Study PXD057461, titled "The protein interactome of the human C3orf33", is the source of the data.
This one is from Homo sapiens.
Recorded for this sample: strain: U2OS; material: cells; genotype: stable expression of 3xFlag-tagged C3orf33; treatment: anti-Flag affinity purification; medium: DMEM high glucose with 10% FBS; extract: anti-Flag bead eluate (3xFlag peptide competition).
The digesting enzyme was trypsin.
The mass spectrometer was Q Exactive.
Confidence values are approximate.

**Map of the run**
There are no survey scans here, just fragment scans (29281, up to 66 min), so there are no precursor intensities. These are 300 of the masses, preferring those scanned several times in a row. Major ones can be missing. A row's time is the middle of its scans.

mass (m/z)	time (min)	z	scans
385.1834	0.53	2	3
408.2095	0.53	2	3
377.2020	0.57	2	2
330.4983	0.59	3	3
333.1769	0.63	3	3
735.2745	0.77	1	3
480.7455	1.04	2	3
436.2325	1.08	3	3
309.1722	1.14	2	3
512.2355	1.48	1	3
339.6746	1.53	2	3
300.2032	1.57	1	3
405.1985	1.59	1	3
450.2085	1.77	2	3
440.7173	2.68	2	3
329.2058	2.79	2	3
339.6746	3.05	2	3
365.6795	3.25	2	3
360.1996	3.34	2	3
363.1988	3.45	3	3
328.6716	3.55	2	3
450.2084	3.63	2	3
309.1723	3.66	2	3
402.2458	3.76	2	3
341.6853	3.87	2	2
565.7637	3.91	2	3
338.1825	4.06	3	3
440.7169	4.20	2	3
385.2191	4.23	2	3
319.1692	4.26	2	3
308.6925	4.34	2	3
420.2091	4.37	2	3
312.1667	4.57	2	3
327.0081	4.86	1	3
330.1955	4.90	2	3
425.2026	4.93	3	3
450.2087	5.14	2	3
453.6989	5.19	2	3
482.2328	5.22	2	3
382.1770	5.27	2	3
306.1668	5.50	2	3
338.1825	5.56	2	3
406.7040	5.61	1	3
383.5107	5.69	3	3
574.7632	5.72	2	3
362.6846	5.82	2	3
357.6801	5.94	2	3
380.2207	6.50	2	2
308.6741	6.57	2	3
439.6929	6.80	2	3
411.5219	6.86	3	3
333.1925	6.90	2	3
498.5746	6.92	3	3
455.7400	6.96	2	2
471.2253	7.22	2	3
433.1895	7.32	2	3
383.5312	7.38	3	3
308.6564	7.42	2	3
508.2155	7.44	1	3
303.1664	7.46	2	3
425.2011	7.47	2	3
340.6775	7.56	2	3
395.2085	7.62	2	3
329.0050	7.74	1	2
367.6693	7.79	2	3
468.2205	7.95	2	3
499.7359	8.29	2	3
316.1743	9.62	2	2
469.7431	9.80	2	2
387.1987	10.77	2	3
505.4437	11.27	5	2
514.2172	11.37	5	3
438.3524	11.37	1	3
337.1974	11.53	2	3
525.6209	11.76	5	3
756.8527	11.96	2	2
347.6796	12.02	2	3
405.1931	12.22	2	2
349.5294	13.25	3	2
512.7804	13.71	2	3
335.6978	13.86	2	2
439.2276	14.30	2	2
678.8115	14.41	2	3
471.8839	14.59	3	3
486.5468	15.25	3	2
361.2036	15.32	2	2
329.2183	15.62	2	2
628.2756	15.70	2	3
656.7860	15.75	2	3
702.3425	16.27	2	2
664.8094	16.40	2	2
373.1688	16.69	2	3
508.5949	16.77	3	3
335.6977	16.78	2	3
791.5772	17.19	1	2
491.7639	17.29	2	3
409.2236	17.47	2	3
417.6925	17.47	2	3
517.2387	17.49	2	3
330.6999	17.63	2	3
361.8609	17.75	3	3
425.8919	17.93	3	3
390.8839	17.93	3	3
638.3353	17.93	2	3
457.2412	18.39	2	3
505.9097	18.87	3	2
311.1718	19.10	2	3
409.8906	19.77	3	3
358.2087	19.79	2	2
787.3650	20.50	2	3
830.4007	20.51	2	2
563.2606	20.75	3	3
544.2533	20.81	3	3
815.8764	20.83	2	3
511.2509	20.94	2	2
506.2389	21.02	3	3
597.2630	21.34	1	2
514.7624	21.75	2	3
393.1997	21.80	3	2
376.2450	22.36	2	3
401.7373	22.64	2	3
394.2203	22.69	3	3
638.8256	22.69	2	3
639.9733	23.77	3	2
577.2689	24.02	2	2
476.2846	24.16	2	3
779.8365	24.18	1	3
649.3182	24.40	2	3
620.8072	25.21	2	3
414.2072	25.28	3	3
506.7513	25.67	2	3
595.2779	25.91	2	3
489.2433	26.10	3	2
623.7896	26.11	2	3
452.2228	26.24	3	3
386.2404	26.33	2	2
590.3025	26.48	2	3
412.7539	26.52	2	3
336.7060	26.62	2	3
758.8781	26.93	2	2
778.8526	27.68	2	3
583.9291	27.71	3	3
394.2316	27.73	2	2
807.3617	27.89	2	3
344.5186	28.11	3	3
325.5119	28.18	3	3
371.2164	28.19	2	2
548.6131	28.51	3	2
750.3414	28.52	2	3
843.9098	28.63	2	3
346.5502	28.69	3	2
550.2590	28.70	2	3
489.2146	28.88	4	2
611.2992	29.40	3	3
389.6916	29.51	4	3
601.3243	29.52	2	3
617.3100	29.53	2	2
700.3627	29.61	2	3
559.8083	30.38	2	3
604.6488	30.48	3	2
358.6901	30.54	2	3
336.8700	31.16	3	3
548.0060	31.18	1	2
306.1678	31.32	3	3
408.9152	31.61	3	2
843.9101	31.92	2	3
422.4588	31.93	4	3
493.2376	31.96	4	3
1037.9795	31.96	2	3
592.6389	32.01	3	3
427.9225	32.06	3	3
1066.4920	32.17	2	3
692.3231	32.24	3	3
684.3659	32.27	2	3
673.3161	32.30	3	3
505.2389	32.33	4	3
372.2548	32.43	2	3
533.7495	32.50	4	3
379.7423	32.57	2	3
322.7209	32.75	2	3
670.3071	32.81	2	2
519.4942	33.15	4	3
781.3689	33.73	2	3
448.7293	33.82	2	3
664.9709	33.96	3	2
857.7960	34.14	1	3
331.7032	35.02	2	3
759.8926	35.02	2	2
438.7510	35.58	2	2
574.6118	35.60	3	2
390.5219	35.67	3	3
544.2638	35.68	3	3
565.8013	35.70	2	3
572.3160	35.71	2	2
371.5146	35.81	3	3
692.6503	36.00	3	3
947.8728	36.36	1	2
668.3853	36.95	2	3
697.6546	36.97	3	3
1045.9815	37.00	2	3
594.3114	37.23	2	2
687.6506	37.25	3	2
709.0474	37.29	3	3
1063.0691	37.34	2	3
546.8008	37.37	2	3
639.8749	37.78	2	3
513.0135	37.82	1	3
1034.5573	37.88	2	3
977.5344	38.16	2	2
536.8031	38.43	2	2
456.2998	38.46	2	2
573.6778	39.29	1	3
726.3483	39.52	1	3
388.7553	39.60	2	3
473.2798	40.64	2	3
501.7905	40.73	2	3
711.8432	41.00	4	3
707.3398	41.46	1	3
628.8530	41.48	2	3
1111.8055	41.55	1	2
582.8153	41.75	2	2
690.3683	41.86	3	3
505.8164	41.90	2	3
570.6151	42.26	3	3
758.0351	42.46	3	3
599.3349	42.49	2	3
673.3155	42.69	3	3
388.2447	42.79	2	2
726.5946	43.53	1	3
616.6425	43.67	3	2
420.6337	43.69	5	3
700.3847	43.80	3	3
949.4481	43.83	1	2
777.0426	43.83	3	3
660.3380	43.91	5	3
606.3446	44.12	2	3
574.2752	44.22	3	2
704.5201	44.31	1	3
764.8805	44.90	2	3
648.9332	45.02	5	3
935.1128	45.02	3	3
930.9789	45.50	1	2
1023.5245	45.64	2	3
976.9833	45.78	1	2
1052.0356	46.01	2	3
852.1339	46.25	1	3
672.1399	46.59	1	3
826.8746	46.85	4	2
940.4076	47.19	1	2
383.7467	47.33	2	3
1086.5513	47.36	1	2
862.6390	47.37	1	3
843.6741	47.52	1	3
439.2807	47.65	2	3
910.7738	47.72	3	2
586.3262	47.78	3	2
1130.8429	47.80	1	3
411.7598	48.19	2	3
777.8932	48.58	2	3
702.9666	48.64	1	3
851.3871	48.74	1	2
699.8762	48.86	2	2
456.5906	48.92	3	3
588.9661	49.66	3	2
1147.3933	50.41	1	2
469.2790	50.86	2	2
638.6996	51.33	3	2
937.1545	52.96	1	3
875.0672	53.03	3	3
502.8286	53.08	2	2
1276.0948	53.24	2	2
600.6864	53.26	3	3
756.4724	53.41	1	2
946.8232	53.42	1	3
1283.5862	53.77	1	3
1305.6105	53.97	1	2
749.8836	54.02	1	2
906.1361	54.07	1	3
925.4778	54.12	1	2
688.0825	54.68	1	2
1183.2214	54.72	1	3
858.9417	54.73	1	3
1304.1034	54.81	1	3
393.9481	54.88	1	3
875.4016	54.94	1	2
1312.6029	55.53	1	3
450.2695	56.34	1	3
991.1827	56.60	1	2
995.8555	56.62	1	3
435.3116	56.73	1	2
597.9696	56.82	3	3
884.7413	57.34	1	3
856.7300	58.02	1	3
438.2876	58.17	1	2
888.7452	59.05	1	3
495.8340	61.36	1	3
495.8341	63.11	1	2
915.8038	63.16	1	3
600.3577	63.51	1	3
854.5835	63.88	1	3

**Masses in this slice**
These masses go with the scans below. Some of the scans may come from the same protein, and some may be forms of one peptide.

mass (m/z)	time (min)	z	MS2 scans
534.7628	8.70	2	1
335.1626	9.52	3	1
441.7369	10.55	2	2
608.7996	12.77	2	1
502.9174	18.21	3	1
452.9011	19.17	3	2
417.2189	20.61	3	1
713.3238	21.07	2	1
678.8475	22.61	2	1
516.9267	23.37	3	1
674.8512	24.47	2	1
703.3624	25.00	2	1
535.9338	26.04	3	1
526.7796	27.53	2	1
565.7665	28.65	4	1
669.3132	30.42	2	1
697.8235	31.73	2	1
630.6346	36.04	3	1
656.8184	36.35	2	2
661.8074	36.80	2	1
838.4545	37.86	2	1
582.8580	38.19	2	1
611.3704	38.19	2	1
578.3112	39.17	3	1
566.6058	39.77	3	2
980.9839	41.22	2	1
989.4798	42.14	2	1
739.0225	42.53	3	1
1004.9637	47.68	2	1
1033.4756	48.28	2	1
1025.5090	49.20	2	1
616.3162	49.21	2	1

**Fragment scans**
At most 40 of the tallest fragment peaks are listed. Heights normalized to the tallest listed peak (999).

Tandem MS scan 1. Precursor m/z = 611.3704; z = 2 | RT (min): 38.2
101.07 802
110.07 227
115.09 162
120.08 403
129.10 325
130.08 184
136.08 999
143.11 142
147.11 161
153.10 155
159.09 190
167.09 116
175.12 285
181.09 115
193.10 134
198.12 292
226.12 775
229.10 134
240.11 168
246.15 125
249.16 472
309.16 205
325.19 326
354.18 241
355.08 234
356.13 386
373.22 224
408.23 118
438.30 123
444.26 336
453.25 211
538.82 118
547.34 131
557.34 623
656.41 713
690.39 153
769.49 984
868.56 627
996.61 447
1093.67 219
Possible sequences:
1. [+57.0215]-APQVLVLAPTR (0.75)
Protein: Nucleolar RNA helicase 2 (DDX21, Q9NR30), if the peptide is right
Labelled peaks: 769.49 [y7], 101.07 [a1], 226.12 [b2], 656.41 [y6], 868.56 [y8], 557.34 [y5], 444.26 [y4], 325.19 [int(PQV)], 198.12 [a2], 175.12 [y1], 354.18 [b3], 373.22 [y3], 1093.67 [y10], 453.25 [b4], 547.34 [y10²⁺], 538.82 [y10-NH3²⁺]

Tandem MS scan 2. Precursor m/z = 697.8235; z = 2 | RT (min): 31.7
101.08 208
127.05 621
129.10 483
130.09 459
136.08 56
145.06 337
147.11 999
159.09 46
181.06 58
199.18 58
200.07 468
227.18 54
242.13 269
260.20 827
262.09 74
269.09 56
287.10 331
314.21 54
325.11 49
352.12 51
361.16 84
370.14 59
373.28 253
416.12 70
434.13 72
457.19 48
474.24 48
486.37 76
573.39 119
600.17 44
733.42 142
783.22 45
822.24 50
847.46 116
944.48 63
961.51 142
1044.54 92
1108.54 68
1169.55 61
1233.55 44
Possible sequences:
1. [+57.0215]-DNM[+15.9949]NNC[+57.0215]SLILK (0.60)
2. D[+57.0215]NM[+15.9949]NNC[+57.0215]SLILK (0.10)
Protein: Protein C3orf33 (C3orf33, Q6P1S2), if the peptide is right
Labelled peaks under the best match: 147.11 [y1], 260.20 [y2], 129.10 [y1-H2O], 130.09 [y1-NH3], 145.06 [a1], 287.10 [b2], 373.28 [y3], 733.42 [y6], 961.51 [y8], 573.39 [y5], 847.46 [y7], 361.16 [int(C[+57.0215]SL)], 486.37 [y4], 262.09 [int(NM[+15.9949])], 434.13 [b3], 416.12 [b3-H2O], 1108.54 [y9], 944.48 [y8-NH3], 370.14 [b3-CH4SO], 269.09 [b2-H2O], 314.21 [int(SLI)], 822.24 [b6]

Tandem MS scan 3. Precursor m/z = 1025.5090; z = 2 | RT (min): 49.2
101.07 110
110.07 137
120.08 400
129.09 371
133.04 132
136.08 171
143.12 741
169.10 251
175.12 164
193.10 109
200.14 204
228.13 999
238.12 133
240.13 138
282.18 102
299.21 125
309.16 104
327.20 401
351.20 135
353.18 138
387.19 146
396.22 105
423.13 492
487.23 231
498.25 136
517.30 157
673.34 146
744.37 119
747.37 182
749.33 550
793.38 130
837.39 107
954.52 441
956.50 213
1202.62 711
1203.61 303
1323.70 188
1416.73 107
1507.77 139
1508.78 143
Possible sequences:
1. [+57.0215]-LGVC[+57.0215]FDVPTASVTEIQEK (0.40)
Protein: Nucleolar RNA helicase 2 (DDX21, Q9NR30), if the peptide is right
Labelled peaks: 228.13 [b2], 143.12 [a1], 1202.62 [y11], 749.33 [b6], 423.13 [int(C[+57.0215]FD)], 327.20 [b3], 120.08 [immonium F], 487.23 [b4], 200.14 [a2], 747.37 [y6], 517.30 [y4], 387.19 [y3-NH3], 133.04 [immonium C(cam)], 299.21 [a3], 101.07 [immonium Q], 1416.73 [y13]

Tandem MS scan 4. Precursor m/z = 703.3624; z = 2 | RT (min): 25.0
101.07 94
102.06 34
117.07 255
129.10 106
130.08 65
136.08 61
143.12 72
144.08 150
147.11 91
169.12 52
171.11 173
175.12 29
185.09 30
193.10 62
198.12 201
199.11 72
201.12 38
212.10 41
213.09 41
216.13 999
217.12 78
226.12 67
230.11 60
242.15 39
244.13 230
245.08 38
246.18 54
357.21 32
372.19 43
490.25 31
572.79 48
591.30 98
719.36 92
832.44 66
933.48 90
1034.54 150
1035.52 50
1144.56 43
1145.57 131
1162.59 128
Possible sequences:
1. [+57.0215]-SVQTTLQTDEVK (0.60)
Protein: Erlin-1 (ERLIN1, O75477) (or a close relative), if the peptide is right
Labelled peaks: 216.13 [a2], 117.07 [a1], 244.13 [b2], 1034.54 [y9], 1145.57 [y10-NH3], 1162.59 [y10], 591.30 [y5], 101.07 [immonium Q], 719.36 [y6], 147.11 [y1], 933.48 [y8], 226.12 [b2-H2O], 832.44 [y7], 230.11 [int(QT)], 246.18 [y2], 572.79 [y10-H2O²⁺], 372.19 [b3], 1144.56 [y10-H2O], 212.10 [int(QT-H2O)], 242.15 [int(LQ)], 245.08 [int(DE)], 102.06 [immonium E], 357.21 [y3-H2O], 490.25 [y4]

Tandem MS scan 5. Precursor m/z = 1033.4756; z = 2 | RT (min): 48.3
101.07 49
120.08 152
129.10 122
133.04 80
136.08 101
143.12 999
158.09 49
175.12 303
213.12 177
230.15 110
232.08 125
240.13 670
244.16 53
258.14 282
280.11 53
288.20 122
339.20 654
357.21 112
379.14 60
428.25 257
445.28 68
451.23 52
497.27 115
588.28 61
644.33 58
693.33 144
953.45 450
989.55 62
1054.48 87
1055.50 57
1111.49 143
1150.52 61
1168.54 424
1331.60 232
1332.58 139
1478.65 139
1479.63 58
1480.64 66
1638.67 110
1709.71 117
Possible sequences:
1. [+57.0215]-LSVAC[+57.0215]FYGGTPYGGQFER (0.70)
Protein: Nucleolar RNA helicase 2 (DDX21, Q9NR30), if the peptide is right
Labelled peaks: 143.12 [a1], 240.13 [b2-H2O], 339.20 [b3-H2O], 953.45 [y8], 1168.54 [y11], 175.12 [y1], 258.14 [b2], 428.25 [b4], 1331.60 [y12], 120.08 [immonium F], 693.33 [y6], 1478.65 [y13], 232.08 [int(AC[+57.0215])], 1709.71 [y15], 357.21 [b3], 230.15 [a2], 136.08 [immonium Y], 1054.48 [y9], 133.04 [immonium C(cam)], 1150.52 [y11-H2O], 588.28 [b5], 379.14 [int(AC[+57.0215]F)], 451.23 [y3], 101.07 [immonium Q], 158.09 [y1-NH3]

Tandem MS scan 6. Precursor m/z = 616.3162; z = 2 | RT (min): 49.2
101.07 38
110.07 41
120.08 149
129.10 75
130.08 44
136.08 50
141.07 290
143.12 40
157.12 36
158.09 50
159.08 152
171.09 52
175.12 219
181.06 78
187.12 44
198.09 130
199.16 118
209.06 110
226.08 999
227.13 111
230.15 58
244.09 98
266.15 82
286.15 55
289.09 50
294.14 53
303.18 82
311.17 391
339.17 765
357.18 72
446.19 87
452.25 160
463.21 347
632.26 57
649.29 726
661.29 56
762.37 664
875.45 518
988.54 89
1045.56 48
Possible sequences:
1. E[+57.0215]GLLLWC[+57.0215]QR (0.65)
2. [+57.0215]-EGLLLWC[+57.0215]QR (0.20)
Protein: Alpha-actinin-4 (ACTN4, O43707) (or a close relative)
Labelled peaks under the best match: 226.08 [b2-H2O], 339.17 [b3-H2O], 649.29 [y4], 762.37 [y5], 875.45 [y6], 463.21 [y3], 175.12 [y1], 452.25 [b4-H2O], 244.09 [b2], 988.54 [y7], 303.18 [y2], 357.18 [b3], 632.26 [y4-NH3], 286.15 [y2-NH3], 158.09 [y1-NH3], 289.09 [int(C[+57.0215]Q)], 1045.56 [y8], 101.07 [immonium Q]

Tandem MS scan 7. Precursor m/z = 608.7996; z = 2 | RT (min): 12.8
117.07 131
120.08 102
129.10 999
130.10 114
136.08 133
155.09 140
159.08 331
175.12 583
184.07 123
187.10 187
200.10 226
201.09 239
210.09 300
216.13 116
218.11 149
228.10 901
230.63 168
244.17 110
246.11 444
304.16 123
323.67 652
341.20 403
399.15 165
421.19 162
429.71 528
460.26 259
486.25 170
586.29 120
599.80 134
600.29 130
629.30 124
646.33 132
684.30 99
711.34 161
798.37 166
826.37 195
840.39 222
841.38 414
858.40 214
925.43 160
Possible sequences:
1. [+57.0215]-STLPDADRER (0.75)
Protein: Alpha-actinin-4 (ACTN4, O43707), if the peptide is right
Labelled peaks: 228.10 [b2-H2O], 323.67 [y5²⁺], 175.12 [y1], 429.71 [y7²⁺], 246.11 [b2], 841.38 [y7-NH3], 460.26 [y3], 840.39 [y7-H2O], 858.40 [y7], 486.25 [y8²⁺], 399.15 [int(PDAD)], 421.19 [y7-NH3²⁺], 218.11 [a2], 599.80 [prec-H2O²⁺], 646.33 [y5], 117.07 [a1], 600.29 [prec-NH3²⁺], 629.30 [y5-NH3], 304.16 [y2], 684.30 [int(PDADRE)]

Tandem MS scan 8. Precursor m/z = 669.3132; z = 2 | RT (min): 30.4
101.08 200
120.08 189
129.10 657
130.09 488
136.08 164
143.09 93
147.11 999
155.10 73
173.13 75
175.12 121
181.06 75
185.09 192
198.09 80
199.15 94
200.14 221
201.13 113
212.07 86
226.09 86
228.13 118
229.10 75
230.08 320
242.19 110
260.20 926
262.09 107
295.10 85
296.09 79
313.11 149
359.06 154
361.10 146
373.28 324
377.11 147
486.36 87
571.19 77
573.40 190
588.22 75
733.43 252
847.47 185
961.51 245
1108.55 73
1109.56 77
Possible sequences:
1. DNM[+15.9949]NNC[+57.0215]SLILK (0.99)
Protein: Protein C3orf33 (C3orf33, Q6P1S2)
Labelled peaks: 147.11 [y1], 260.20 [y2], 129.10 [y1-H2O], 130.09 [y1-NH3], 373.28 [y3], 230.08 [b2], 733.43 [y6], 961.51 [y8], 573.40 [y5], 847.47 [y7], 313.11 [b3-CH4SO], 377.11 [b3], 242.19 [y2-H2O], 262.09 [int(NM[+15.9949])], 486.36 [y4], 212.07 [b2-H2O], 1109.56 [y9+i], 1108.55 [y9]

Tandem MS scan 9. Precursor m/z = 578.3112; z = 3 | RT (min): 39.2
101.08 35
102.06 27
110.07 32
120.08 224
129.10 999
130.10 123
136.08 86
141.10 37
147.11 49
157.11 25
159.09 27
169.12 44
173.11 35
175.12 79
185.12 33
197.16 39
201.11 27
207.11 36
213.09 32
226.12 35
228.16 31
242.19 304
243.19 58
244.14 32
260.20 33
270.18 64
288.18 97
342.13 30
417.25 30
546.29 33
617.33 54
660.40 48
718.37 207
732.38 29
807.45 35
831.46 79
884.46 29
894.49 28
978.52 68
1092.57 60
Possible sequences:
1. [+57.0215]-VLAGDKNFITAEELR (0.70)
Protein: Alpha-actinin-4 (ACTN4, O43707), if the peptide is right
Labelled peaks: 129.10 [a1], 242.19 [a2], 120.08 [immonium F], 718.37 [y6], 831.46 [y7], 175.12 [y1], 978.52 [y8], 270.18 [b2], 1092.57 [y9], 617.33 [y5], 546.29 [y4], 417.25 [y3], 732.38 [y13²⁺], 884.46 [b8-H2O], 102.06 [immonium E]

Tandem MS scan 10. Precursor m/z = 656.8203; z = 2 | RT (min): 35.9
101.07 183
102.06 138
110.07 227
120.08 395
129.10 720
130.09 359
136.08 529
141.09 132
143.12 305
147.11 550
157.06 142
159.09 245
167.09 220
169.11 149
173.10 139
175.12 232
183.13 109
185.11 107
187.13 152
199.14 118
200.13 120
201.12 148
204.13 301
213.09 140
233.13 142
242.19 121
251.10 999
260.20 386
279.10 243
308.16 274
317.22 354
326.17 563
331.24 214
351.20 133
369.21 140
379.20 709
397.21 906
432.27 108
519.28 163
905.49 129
Possible sequences:
1. DYETATLSD[+57.0215]IK (0.70)
Protein: Alpha-actinin-4 (ACTN4, O43707), if the peptide is right
Labelled peaks: 251.10 [a2], 147.11 [y1], 136.08 [immonium Y], 260.20 [y2], 130.09 [y1-NH3], 279.10 [b2], 519.28 [y4], 102.06 [immonium E], 905.49 [y8], 242.19 [y2-H2O]

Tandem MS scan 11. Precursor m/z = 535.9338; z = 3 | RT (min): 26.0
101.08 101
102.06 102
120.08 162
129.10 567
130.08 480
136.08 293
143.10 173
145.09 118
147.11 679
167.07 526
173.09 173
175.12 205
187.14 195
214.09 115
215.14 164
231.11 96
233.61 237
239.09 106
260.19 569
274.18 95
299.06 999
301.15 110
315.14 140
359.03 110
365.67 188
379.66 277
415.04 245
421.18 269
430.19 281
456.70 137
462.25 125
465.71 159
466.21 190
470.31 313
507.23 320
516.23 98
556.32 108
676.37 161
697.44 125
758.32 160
Possible sequences:
1. H[+57.0215]RDYETATLSDIK (0.50)
2. [+57.0215]-HRDYETATLSDIK (0.20)
3. HRD[+57.0215]YETATLSDIK (0.05)
Protein: Alpha-actinin-4 (ACTN4, O43707), if the peptide is right
Labelled peaks under the best match: 260.19 [y2], 130.08 [y1-NH3], 507.23 [b8-H2O²⁺], 136.08 [immonium Y], 430.19 [b6²⁺], 379.66 [b5²⁺], 421.18 [b6-H2O²⁺], 233.61 [b3²⁺], 466.21 [b3], 215.14 [int(TL)], 758.32 [b5], 465.71 [b7²⁺], 315.14 [b4²⁺], 456.70 [b7-H2O²⁺], 462.25 [y4], 102.06 [immonium E], 516.23 [b8²⁺]

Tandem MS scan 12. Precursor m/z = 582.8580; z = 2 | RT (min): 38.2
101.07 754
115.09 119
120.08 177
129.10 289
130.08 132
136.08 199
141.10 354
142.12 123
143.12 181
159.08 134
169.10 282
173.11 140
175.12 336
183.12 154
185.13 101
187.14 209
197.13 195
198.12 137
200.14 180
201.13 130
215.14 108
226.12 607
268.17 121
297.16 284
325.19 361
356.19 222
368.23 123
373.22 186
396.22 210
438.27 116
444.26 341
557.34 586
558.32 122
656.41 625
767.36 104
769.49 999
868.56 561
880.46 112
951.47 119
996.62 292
Possible sequences:
1. APQVLVLAPTR (0.99)
Protein: Nucleolar RNA helicase 2 (DDX21, Q9NR30)
Labelled peaks: 769.49 [y7], 101.07 [immonium Q], 656.41 [y6], 557.34 [y5], 868.56 [y8], 325.19 [int(PQV)], 444.26 [y4], 175.12 [y1], 996.62 [y9], 356.19 [y3-NH3], 396.22 [b4], 373.22 [y3], 368.23 [a4], 438.27 [int(PQVL)]

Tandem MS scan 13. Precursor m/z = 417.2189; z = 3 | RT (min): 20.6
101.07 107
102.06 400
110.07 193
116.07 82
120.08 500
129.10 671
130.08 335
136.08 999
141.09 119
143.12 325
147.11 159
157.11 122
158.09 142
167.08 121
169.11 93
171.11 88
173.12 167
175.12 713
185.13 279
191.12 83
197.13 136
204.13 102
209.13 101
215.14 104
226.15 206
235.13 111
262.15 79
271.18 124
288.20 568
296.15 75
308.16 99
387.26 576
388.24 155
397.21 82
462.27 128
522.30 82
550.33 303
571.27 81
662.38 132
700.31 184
Possible sequences:
1. KPSEEEYVIR (0.99)
Protein: Rho guanine nucleotide exchange factor 6 (ARHGEF6, Q15052)
Labelled peaks: 136.08 [immonium Y], 175.12 [y1], 288.20 [y2], 102.06 [immonium E], 550.33 [y4], 226.15 [b2], 700.31 [b6], 158.09 [y1-NH3], 271.18 [y2-NH3], 209.13 [b2-NH3], 571.27 [b5]

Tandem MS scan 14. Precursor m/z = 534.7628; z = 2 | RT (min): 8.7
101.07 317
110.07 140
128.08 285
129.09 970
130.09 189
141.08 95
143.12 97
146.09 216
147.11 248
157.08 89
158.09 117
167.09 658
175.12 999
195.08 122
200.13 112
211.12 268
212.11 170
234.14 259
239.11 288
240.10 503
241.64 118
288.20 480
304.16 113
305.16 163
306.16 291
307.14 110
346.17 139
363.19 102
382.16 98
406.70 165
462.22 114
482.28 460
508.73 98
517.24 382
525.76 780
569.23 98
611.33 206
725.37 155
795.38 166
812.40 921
Possible sequences:
1. QQSNEH[+57.0215]LR (0.75)
Protein: Alpha-actinin-4 (ACTN4, O43707), if the peptide is right
Labelled peaks: 175.12 [y1], 812.40 [y6], 525.76 [prec-H2O²⁺], 240.10 [b2-NH3], 288.20 [y2], 482.28 [y3], 101.07 [a1], 239.11 [b2-H2O], 611.33 [y4], 795.38 [y6-NH3], 406.70 [y6²⁺], 725.37 [y5], 110.07 [immonium H], 158.09 [y1-NH3], 462.22 [y7-NH3²⁺], 363.19 [y5²⁺], 569.23 [b5-H2O], 382.16 [b6-H2O²⁺]

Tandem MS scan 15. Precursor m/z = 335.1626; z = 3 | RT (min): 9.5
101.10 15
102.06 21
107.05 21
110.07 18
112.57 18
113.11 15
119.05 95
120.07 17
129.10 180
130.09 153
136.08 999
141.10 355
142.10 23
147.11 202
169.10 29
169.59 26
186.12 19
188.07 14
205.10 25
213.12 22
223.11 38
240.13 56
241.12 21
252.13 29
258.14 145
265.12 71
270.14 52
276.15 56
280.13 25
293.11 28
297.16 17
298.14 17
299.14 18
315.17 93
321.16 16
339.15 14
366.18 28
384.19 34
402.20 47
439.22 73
Possible sequences:
1. [+57.0215]-KESYYEK (0.80)
2. K[+57.0215]ESYYEK (0.05)
Protein: Protein C3orf33 (C3orf33, Q6P1S2)
Labelled peaks under the best match: 136.08 [immonium Y], 129.10 [y1-H2O], 130.09 [y1-NH3], 258.14 [y2-H2O], 315.17 [b2], 439.22 [y3], 265.12 [int(YE-CO)], 276.15 [y2], 402.20 [b3], 384.19 [b3-H2O], 293.11 [int(YE)], 102.06 [immonium E], 186.12 [b1], 297.16 [b2-H2O], 298.14 [b2-NH3]

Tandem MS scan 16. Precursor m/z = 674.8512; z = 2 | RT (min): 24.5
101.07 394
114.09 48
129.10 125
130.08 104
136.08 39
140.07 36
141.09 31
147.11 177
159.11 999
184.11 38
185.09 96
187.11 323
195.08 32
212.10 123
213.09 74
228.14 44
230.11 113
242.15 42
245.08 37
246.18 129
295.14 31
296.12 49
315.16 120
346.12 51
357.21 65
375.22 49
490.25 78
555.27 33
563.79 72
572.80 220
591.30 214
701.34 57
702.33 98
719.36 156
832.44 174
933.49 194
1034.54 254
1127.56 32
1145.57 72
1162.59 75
Possible sequences:
1. SVQTTLQTDEVK (0.99)
Protein: Erlin-1 (ERLIN1, O75477) (or a close relative)
Labelled peaks: 159.11 [a2], 101.07 [immonium Q], 1034.54 [y9], 572.80 [y10-H2O²⁺], 591.30 [y5], 933.49 [y8], 147.11 [y1], 832.44 [y7], 719.36 [y6], 246.18 [y2], 212.10 [int(QT-H2O)], 315.16 [b3], 230.11 [int(QT)], 702.33 [y6-NH3], 490.25 [y4], 1162.59 [y10], 1145.57 [y10-NH3], 701.34 [y6-H2O], 346.12 [int(TDE)], 375.22 [y3], 242.15 [int(LQ)], 245.08 [int(DE)]

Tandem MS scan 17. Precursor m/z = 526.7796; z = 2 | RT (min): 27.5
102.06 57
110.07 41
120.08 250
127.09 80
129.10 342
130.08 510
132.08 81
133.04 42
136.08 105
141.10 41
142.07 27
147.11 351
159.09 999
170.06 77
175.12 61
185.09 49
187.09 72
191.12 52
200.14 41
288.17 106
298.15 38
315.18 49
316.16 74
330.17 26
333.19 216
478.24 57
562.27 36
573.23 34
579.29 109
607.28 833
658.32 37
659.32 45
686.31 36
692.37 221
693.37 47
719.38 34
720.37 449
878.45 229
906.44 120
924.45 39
Possible sequences:
1. [+57.0215]-RTYEIWK (0.60)
Protein: Protein C3orf33 (C3orf33, Q6P1S2), if the peptide is right
Labelled peaks: 159.09 [immonium W], 607.28 [b4], 720.37 [b5], 147.11 [y1], 129.10 [y1-H2O], 878.45 [a6], 692.37 [a5], 333.19 [y2], 906.44 [b6], 579.29 [a4], 136.08 [immonium Y], 316.16 [y2-NH3], 478.24 [b3], 102.06 [immonium E], 315.18 [b2], 298.15 [b2-NH3]

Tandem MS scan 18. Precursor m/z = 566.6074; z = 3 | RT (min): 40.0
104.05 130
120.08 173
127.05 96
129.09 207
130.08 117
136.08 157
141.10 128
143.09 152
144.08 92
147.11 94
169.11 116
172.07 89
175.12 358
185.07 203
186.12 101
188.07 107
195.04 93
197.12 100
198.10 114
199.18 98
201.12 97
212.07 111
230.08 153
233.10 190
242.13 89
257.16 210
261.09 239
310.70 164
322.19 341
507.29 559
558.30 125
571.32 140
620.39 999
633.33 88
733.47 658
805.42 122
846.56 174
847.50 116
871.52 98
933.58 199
Compared with scan 8, this peptide measures about 360.19 Da heavier. Recurring here: that scan's b2. Moved by the same mass: scan 8's y1 to 507.29 (y3 here), y2 to 620.39 (y4 here), y3 to 733.47 (y5 here), y4 to 846.56 (y6 here), y5 to 933.58 (y7 here).
Possible sequences:
1. DNM[+15.9949]NNC[+57.0215]SLILK[+57.0215]FR (0.90)
Protein: Protein C3orf33 (C3orf33, Q6P1S2)
Labelled peaks: 620.39 [y4], 733.47 [y5], 507.29 [y3], 175.12 [y1], 322.19 [y2], 933.58 [y7], 846.56 [y6], 120.08 [immonium F], 310.70 [y4²⁺], 230.08 [b2], 104.05 [immonium M], 201.12 [int(SL)]

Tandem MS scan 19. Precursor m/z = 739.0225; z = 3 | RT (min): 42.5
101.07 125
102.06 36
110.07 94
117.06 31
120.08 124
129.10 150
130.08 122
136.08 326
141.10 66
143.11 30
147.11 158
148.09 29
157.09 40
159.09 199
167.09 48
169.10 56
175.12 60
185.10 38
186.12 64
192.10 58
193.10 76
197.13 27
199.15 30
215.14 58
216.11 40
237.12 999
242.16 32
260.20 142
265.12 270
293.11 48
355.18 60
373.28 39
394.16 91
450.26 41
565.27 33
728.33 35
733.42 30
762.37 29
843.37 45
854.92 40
Possible sequences:
1. TYEIWK[+57.0215]DNM[+15.9949]NNC[+57.0215]SLILK (0.20)
2. TYEIWKD[+57.0215]NM[+15.9949]NNC[+57.0215]SLILK (0.15)
Protein: Protein C3orf33 (C3orf33, Q6P1S2), if the peptide is right
Labelled peaks under the best match: 237.12 [a2], 136.08 [immonium Y], 265.12 [b2], 159.09 [immonium W], 147.11 [y1], 260.20 [y2], 394.16 [b3], 293.11 [int(YE)], 854.92 [y13²⁺], 373.28 [y3], 102.06 [immonium E], 733.42 [y6]

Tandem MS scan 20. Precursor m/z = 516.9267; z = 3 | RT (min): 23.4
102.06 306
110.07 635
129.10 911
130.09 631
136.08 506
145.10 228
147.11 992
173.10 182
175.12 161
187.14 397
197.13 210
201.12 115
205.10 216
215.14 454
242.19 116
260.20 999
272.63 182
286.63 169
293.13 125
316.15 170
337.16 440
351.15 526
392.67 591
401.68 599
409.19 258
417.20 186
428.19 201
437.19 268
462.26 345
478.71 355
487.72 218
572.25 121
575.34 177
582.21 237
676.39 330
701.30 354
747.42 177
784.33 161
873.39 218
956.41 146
Possible sequences:
1. HRDYETATLSDIK (0.99)
Protein: Alpha-actinin-4 (ACTN4, O43707)
Labelled peaks: 260.20 [y2], 147.11 [y1], 129.10 [y1-H2O], 110.07 [immonium H], 130.09 [y1-NH3], 401.68 [b6²⁺], 392.67 [b6-H2O²⁺], 351.15 [b5²⁺], 136.08 [immonium Y], 215.14 [int(TL)], 187.14 [int(TL-CO)], 478.71 [b8-H2O²⁺], 701.30 [b5], 462.26 [y4], 676.39 [y6], 102.06 [immonium E], 437.19 [b7²⁺], 409.19 [b3], 487.72 [b8²⁺], 873.39 [b7], 205.10 [b3²⁺], 197.13 [int(TL-H2O)], 428.19 [b7-H2O²⁺], 417.20 [int(TLSD)], 575.34 [y5], 747.42 [y7], 316.15 [int(LSD)], 286.63 [b4²⁺], 784.33 [b6-H2O], 956.41 [b8-H2O], 572.25 [b4], 242.19 [y2-H2O], 201.12 [int(LS)]

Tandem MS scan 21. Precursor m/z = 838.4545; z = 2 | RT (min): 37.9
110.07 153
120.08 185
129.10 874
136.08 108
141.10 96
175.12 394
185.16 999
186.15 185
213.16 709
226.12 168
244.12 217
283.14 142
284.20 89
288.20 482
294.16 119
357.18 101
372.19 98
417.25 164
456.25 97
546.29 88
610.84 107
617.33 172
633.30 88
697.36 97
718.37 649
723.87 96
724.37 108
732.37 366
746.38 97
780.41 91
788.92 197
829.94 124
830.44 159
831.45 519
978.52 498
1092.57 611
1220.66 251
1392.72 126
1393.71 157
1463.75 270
Possible sequences:
1. VLAGDKNFITAEELR (0.99)
Protein: Alpha-actinin-4 (ACTN4, O43707)
Labelled peaks: 213.16 [b2], 718.37 [y6], 1092.57 [y9], 831.45 [y7], 978.52 [y8], 288.20 [y2], 175.12 [y1], 732.37 [y13²⁺], 1463.75 [y13], 1220.66 [y10], 788.92 [y14²⁺], 120.08 [immonium F], 617.33 [y5], 417.25 [y3], 830.44 [prec-NH3²⁺+i], 1392.72 [y12], 829.94 [prec-NH3²⁺], 724.37 [y13-NH3²⁺+i], 610.84 [y10²⁺], 357.18 [int(LAGD)], 372.19 [int(AGDK)], 456.25 [b5], 723.87 [y13-NH3²⁺], 780.41 [y14-NH3²⁺], 284.20 [b3], 546.29 [y4]

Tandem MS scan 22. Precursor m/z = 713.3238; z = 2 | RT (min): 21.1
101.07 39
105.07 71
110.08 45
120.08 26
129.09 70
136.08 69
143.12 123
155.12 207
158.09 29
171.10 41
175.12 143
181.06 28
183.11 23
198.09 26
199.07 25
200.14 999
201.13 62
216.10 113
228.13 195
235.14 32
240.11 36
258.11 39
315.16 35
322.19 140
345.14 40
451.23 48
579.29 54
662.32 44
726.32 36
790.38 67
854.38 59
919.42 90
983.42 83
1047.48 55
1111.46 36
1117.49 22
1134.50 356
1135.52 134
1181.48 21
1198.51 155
Possible sequences:
1. [+57.0215]-GISQEQM[+15.9949]QEFR (0.65)
Protein: Alpha-actinin-4 (ACTN4, O43707), if the peptide is right
Labelled peaks: 200.14 [a2], 228.13 [b2], 1198.51 [y9], 175.12 [y1], 322.19 [y2], 216.10 [int(SQ)], 919.42 [y7-CH4SO], 983.42 [y7], 790.38 [y6-CH4SO], 854.38 [y6], 1047.48 [y8-CH4SO], 579.29 [y4], 451.23 [y3], 662.32 [y5-CH4SO], 345.14 [int(SQE)], 101.07 [immonium Q], 258.11 [int(QE)], 726.32 [y5], 1111.46 [y8], 315.16 [b3], 158.09 [y1-NH3], 198.09 [int(SQ-H2O)], 120.08 [immonium F], 1181.48 [y9-NH3]

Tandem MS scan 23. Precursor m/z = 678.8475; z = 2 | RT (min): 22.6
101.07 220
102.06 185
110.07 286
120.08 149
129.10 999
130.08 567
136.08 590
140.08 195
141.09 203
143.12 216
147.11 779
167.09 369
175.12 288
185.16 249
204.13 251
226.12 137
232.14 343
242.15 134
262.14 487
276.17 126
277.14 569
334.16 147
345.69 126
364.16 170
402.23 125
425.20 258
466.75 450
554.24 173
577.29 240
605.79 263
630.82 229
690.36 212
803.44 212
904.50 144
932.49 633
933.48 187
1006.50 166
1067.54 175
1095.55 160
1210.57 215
Possible sequences:
1. H[+57.0215]RPELIEYDK (0.45)
2. [+57.0215]-HRPELIEYDK (0.20)
Protein: Alpha-actinin-4 (ACTN4, O43707), if the peptide is right
Labelled peaks under the best match: 147.11 [y1], 932.49 [b7], 136.08 [immonium Y], 262.14 [y2], 466.75 [b7²⁺], 167.09 [a1], 110.07 [immonium H], 605.79 [b9²⁺], 425.20 [y3], 577.29 [b4], 1210.57 [b9], 690.36 [b5], 803.44 [b6], 102.06 [immonium E], 554.24 [y4], 1006.50 [y8], 1095.55 [b8], 334.16 [y5²⁺], 904.50 [a7], 345.69 [b5²⁺], 402.23 [b6²⁺]

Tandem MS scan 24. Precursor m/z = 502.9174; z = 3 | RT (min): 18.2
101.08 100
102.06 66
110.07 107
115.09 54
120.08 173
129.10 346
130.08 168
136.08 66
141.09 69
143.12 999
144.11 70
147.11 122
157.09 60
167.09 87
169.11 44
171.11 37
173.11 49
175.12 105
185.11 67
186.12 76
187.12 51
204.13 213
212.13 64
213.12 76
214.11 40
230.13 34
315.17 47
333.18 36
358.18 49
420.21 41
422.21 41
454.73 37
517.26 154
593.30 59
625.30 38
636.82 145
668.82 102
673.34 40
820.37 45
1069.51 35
Possible sequences:
1. [+57.0215]-LSNRPAFM[+15.9949]PSEGK (0.60)
2. [+57.0215]-ISNRPAFM[+15.9949]PSEGK (0.30)
Protein: Alpha-actinin-4 (ACTN4, O43707) (or a close relative)
Labelled peaks under the best match: 143.12 [a1], 204.13 [y2], 120.08 [immonium F], 517.26 [y5], 636.82 [y12-CH4SO²⁺], 147.11 [y1], 668.82 [y12²⁺], 167.09 [y3²⁺], 186.12 [y2-H2O], 102.06 [immonium E], 593.30 [y11-CH4SO²⁺], 358.18 [int(SNR)], 315.17 [y3-H2O], 420.21 [y4], 625.30 [y11²⁺], 333.18 [y3]

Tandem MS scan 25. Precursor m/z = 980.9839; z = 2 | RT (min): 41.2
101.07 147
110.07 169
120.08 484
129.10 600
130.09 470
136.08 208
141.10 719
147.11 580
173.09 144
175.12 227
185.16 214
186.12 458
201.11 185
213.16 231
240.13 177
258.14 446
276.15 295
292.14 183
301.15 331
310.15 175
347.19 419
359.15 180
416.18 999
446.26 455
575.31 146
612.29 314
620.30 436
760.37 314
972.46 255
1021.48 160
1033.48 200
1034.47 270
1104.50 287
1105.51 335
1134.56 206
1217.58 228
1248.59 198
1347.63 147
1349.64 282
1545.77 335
Possible sequences:
1. [+57.0215]-KDDPVTNLNNAFEVAEK (0.55)
2. K[+57.0215]DDPVTNLNNAFEVAEK (0.20)
3. KD[+57.0215]DPVTNLNNAFEVAEK (0.10)
Protein: Alpha-actinin-4 (ACTN4, O43707)
Labelled peaks under the best match: 416.18 [b3], 129.10 [y1-H2O], 147.11 [y1], 120.08 [immonium F], 130.09 [y1-NH3], 186.12 [b1], 446.26 [y4], 258.14 [y2-H2O], 620.30 [b11²⁺], 347.19 [y3], 1545.77 [y14], 301.15 [b2], 612.29 [b5], 276.15 [y2], 972.46 [prec-NH3²⁺], 1134.56 [y10], 1021.48 [y9], 575.31 [y5]

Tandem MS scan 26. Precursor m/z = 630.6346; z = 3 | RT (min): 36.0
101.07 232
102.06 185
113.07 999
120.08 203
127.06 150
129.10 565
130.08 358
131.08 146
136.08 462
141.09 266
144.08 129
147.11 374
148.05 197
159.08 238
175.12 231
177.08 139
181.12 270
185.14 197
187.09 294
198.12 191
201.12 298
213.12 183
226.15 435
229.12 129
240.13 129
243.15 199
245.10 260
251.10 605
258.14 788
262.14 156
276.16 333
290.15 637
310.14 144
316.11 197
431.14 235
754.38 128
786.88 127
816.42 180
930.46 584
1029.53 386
Possible sequences:
1. [+57.0215]-M[+15.9949]LDAEDIVNTARPDEK (0.40)
Protein: Alpha-actinin-4 (ACTN4, O43707), if the peptide is right
Labelled peaks: 258.14 [y2-H2O], 290.15 [a2], 930.46 [y8], 1029.53 [y9], 130.08 [y1-NH3], 276.16 [y2], 187.09 [y3-H2O²⁺], 431.14 [int(DAED)], 316.11 [int(DAE)], 102.06 [immonium E], 816.42 [y7], 786.88 [y14²⁺]

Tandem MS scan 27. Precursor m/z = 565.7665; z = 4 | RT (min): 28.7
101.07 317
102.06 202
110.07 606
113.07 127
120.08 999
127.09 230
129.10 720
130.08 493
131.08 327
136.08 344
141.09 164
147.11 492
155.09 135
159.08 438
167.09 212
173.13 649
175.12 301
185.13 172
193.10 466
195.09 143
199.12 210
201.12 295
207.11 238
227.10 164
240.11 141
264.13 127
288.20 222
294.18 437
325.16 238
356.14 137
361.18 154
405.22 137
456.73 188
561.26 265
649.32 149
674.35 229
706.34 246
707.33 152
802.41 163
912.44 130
Possible sequences:
1. [+57.0215]-ASFNHFDKDHGGALGPEEFK (0.20)
2. ASFNHFDKDH[+57.0215]GGALGPEEFK (0.05)
3. ASFNH[+57.0215]FDKDHGGALGPEEFK (0.05)
Protein: Alpha-actinin-4 (ACTN4, O43707), if the peptide is right
Labelled peaks under the best match: 120.08 [immonium F], 110.07 [immonium H], 147.11 [y1], 294.18 [y2], 101.07 [a1], 561.26 [prec-H2O⁴⁺], 706.34 [y6], 325.16 [y5²⁺], 802.41 [y7-NH3], 649.32 [y5], 405.22 [y3-H2O], 356.14 [int(PEE)]

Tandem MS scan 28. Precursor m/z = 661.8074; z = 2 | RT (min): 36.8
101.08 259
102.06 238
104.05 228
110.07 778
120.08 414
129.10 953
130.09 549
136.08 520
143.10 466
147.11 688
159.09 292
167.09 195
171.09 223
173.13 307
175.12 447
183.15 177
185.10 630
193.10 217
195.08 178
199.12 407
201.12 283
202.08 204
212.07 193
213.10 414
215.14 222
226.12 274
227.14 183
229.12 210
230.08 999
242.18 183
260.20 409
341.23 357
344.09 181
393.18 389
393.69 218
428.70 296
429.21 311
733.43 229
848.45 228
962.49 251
Against scan 8, this peptide measures about 15.01 Da lighter. The peaks in common include scan 8's b2, y1, y2 and y6.
Possible sequences:
1. DNMNN[+0.9840]C[+57.0215]SLILK (0.95)
Protein: Protein C3orf33 (C3orf33, Q6P1S2)
Labelled peaks: 230.08 [b2], 147.11 [y1], 130.09 [y1-NH3], 260.20 [y2], 962.49 [y8], 733.43 [y6], 104.05 [immonium M], 848.45 [y7], 202.08 [a2], 212.07 [b2-H2O], 344.09 [b3-NH3]

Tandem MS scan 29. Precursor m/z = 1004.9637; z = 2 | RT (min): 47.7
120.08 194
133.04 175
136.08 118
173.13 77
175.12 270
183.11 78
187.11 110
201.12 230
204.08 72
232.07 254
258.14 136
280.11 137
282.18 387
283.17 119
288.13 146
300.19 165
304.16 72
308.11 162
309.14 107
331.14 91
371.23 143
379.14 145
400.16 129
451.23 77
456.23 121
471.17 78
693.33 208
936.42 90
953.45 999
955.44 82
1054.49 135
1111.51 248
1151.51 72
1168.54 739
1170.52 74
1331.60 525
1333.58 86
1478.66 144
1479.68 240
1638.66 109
Possible sequences:
1. LSVAC[+57.0215]FYGGTPYGGQFER (0.99)
Protein: Nucleolar RNA helicase 2 (DDX21, Q9NR30)
Labelled peaks: 953.45 [y8], 1168.54 [y11], 1331.60 [y12], 282.18 [b3-H2O], 175.12 [y1], 232.07 [int(AC[+57.0215])], 1111.51 [y10], 1479.68 [y13+i], 201.12 [b2], 693.33 [y6], 120.08 [immonium F], 133.04 [immonium C(cam)], 300.19 [b3], 308.11 [int(C[+57.0215]F)], 379.14 [int(AC[+57.0215]F)], 1478.66 [y13], 371.23 [b4], 280.11 [int(C[+57.0215]F-CO)], 258.14 [int(SVA)], 1054.49 [y9], 136.08 [immonium Y], 187.11 [int(SV)], 331.14 [int(VAC[+57.0215])], 936.42 [y8-NH3], 955.44 [b9], 183.11 [b2-H2O], 471.17 [int(C[+57.0215]FY)], 173.13 [a2], 451.23 [y3], 204.08 [int(AC[+57.0215]-CO)], 304.16 [y2], 1151.51 [y11-NH3]

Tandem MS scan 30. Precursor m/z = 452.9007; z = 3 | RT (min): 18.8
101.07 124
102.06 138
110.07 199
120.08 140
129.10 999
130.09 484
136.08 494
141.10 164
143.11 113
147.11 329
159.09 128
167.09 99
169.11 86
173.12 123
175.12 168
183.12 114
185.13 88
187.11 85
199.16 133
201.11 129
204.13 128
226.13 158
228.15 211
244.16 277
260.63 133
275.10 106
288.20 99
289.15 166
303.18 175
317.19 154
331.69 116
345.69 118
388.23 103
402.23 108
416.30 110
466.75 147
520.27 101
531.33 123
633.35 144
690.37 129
Possible sequences:
1. H[+57.0215]RPELIEYDK (0.45)
2. [+57.0215]-HRPELIEYDK (0.15)
3. HRPE[+57.0215]LIEYDK (0.10)
Protein: Alpha-actinin-4 (ACTN4, O43707), if the peptide is right
Labelled peaks under the best match: 129.10 [y1-H2O], 136.08 [immonium Y], 130.09 [y1-NH3], 147.11 [y1], 110.07 [immonium H], 289.15 [b4²⁺], 466.75 [b7²⁺], 102.06 [immonium E], 690.37 [b5], 345.69 [b5²⁺], 402.23 [b6²⁺], 167.09 [a1]

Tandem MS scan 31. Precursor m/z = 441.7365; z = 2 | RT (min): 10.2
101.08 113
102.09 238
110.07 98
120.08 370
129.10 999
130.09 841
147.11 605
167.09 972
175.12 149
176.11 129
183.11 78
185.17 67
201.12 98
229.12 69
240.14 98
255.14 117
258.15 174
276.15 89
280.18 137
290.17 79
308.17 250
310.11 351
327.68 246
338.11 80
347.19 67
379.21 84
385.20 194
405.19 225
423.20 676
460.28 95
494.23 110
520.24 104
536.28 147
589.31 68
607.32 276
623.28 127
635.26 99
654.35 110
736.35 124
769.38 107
Possible sequences:
1. LDH[+57.0215]LAEK (0.90)
Protein: Alpha-actinin-4 (ACTN4, O43707) (or a close relative)
Labelled peaks: 129.10 [y1-H2O], 130.09 [y1-NH3], 423.20 [b3], 147.11 [y1], 310.11 [int(DH[+57.0215])], 607.32 [b5], 308.17 [int(H[+57.0215]L)], 327.68 [y5²⁺], 405.19 [b3-H2O], 385.20 [y6²⁺], 258.15 [y2-H2O], 536.28 [b4], 280.18 [int(H[+57.0215]L-CO)], 736.35 [b6], 654.35 [y5], 494.23 [int(DH[+57.0215]LA)], 769.38 [y6], 201.12 [a2], 110.07 [immonium H], 460.28 [y4], 276.15 [y2], 379.21 [int(H[+57.0215]LA)], 229.12 [b2], 589.31 [b5-H2O], 347.19 [y3]

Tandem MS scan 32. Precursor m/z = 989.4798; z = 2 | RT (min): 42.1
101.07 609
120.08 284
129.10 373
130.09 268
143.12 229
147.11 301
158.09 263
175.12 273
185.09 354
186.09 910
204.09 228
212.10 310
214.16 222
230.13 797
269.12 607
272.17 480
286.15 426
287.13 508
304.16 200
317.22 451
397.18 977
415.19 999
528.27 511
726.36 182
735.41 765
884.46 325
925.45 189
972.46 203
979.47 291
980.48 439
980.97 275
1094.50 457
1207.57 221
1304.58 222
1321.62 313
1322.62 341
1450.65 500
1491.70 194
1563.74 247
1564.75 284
Possible sequences:
1. [+57.0215]-AGTQIENIDEDFRDGLK (0.90)
Protein: Alpha-actinin-4 (ACTN4, O43707)
Labelled peaks: 415.19 [b4], 397.18 [b4-H2O], 186.09 [b2], 735.41 [y6], 101.07 [a1], 269.12 [b3-H2O], 528.27 [b5], 287.13 [b3], 1450.65 [y12], 1094.50 [y9], 317.22 [y3], 980.48 [prec-H2O²⁺], 129.10 [y1-H2O], 1322.62 [y11+i], 884.46 [b8], 1321.62 [y11], 147.11 [y1], 979.47 [y8], 120.08 [immonium F], 1564.75 [y13+i], 980.97 [prec-NH3²⁺], 130.09 [y1-NH3], 158.09 [a2], 1563.74 [y13], 925.45 [y16²⁺]

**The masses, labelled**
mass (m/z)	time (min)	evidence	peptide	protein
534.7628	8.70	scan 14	QQSNEH[+57.0215]LR (uncertain)	ACTN4, if the peptide is right
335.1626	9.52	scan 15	[+57.0215]-KESYYEK (site uncertain)	C3orf33
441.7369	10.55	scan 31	LDH[+57.0215]LAEK	ACTN4 (or a close relative)
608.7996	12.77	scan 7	[+57.0215]-STLPDADRER (uncertain)	ACTN4, if the peptide is right
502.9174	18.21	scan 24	[+57.0215]-LSNRPAFM[+15.9949]PSEGK (I or L uncertain)	ACTN4 (or a close relative)
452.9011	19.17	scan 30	H[+57.0215]RPELIEYDK (only a guess)	ACTN4, if the peptide is right
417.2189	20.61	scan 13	KPSEEEYVIR	ARHGEF6
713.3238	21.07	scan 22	[+57.0215]-GISQEQM[+15.9949]QEFR (uncertain)	ACTN4, if the peptide is right
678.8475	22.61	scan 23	H[+57.0215]RPELIEYDK (only a guess)	ACTN4, if the peptide is right
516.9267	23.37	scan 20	HRDYETATLSDIK	ACTN4
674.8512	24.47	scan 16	SVQTTLQTDEVK	ERLIN1 (or a close relative)
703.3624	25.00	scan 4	[+57.0215]-SVQTTLQTDEVK (uncertain)	ERLIN1 (or a close relative), if the peptide is right
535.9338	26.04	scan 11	H[+57.0215]RDYETATLSDIK (only a guess)	ACTN4, if the peptide is right
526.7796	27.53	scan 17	[+57.0215]-RTYEIWK (uncertain)	C3orf33, if the peptide is right
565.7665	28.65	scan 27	[+57.0215]-ASFNHFDKDHGGALGPEEFK (only a guess)	ACTN4, if the peptide is right
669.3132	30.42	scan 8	DNM[+15.9949]NNC[+57.0215]SLILK	C3orf33
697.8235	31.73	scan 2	[+57.0215]-DNM[+15.9949]NNC[+57.0215]SLILK (uncertain)	C3orf33, if the peptide is right
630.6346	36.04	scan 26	[+57.0215]-M[+15.9949]LDAEDIVNTARPDEK (only a guess)	ACTN4, if the peptide is right
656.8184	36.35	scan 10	DYETATLSD[+57.0215]IK (uncertain)	ACTN4, if the peptide is right
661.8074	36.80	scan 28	DNMNN[+0.9840]C[+57.0215]SLILK	C3orf33
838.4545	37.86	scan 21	VLAGDKNFITAEELR	ACTN4
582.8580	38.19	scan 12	APQVLVLAPTR	DDX21
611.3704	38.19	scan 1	[+57.0215]-APQVLVLAPTR (uncertain)	DDX21, if the peptide is right
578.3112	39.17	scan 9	[+57.0215]-VLAGDKNFITAEELR (uncertain)	ACTN4, if the peptide is right
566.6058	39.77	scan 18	DNM[+15.9949]NNC[+57.0215]SLILK[+57.0215]FR	C3orf33
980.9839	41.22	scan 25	[+57.0215]-KDDPVTNLNNAFEVAEK (site uncertain)	ACTN4
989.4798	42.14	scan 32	[+57.0215]-AGTQIENIDEDFRDGLK	ACTN4
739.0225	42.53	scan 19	TYEIWK[+57.0215]DNM[+15.9949]NNC[+57.0215]SLILK (only a guess)	C3orf33, if the peptide is right
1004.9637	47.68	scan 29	LSVAC[+57.0215]FYGGTPYGGQFER	DDX21
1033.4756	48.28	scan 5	[+57.0215]-LSVAC[+57.0215]FYGGTPYGGQFER (uncertain)	DDX21, if the peptide is right
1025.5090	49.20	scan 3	[+57.0215]-LGVC[+57.0215]FDVPTASVTEIQEK (only a guess)	DDX21, if the peptide is right
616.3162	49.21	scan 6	E[+57.0215]GLLLWC[+57.0215]QR (site uncertain)	ACTN4 (or a close relative)

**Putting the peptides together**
- Scans 6, 20, 21, 24, 25, 31 and 32: 7 peptides of Alpha-actinin-4 (ACTN4, O43707). These scans cover residues 67-83, 167-175, 217-233, 366-378, 411-417, 438-450 and 854-868 of its 911 residues. 3 of the peptides could also come from a close relative. Scans 7, 9, 10, 11, 14, 22, 23, 26, 27 and 30 may belong here too.
- Scans 8, 15, 18 and 28: 3 peptides of Protein C3orf33 (C3orf33, Q6P1S2). These scans cover residues 254-260 and 270-282 of its 294 residues. Scans 2, 17 and 19 may belong here too.
- Scans 12 and 29: 2 peptides of Nucleolar RNA helicase 2 (DDX21, Q9NR30). These scans cover residues 260-270 and 287-304 of its 783 residues. Scans 1, 3 and 5 may belong here too.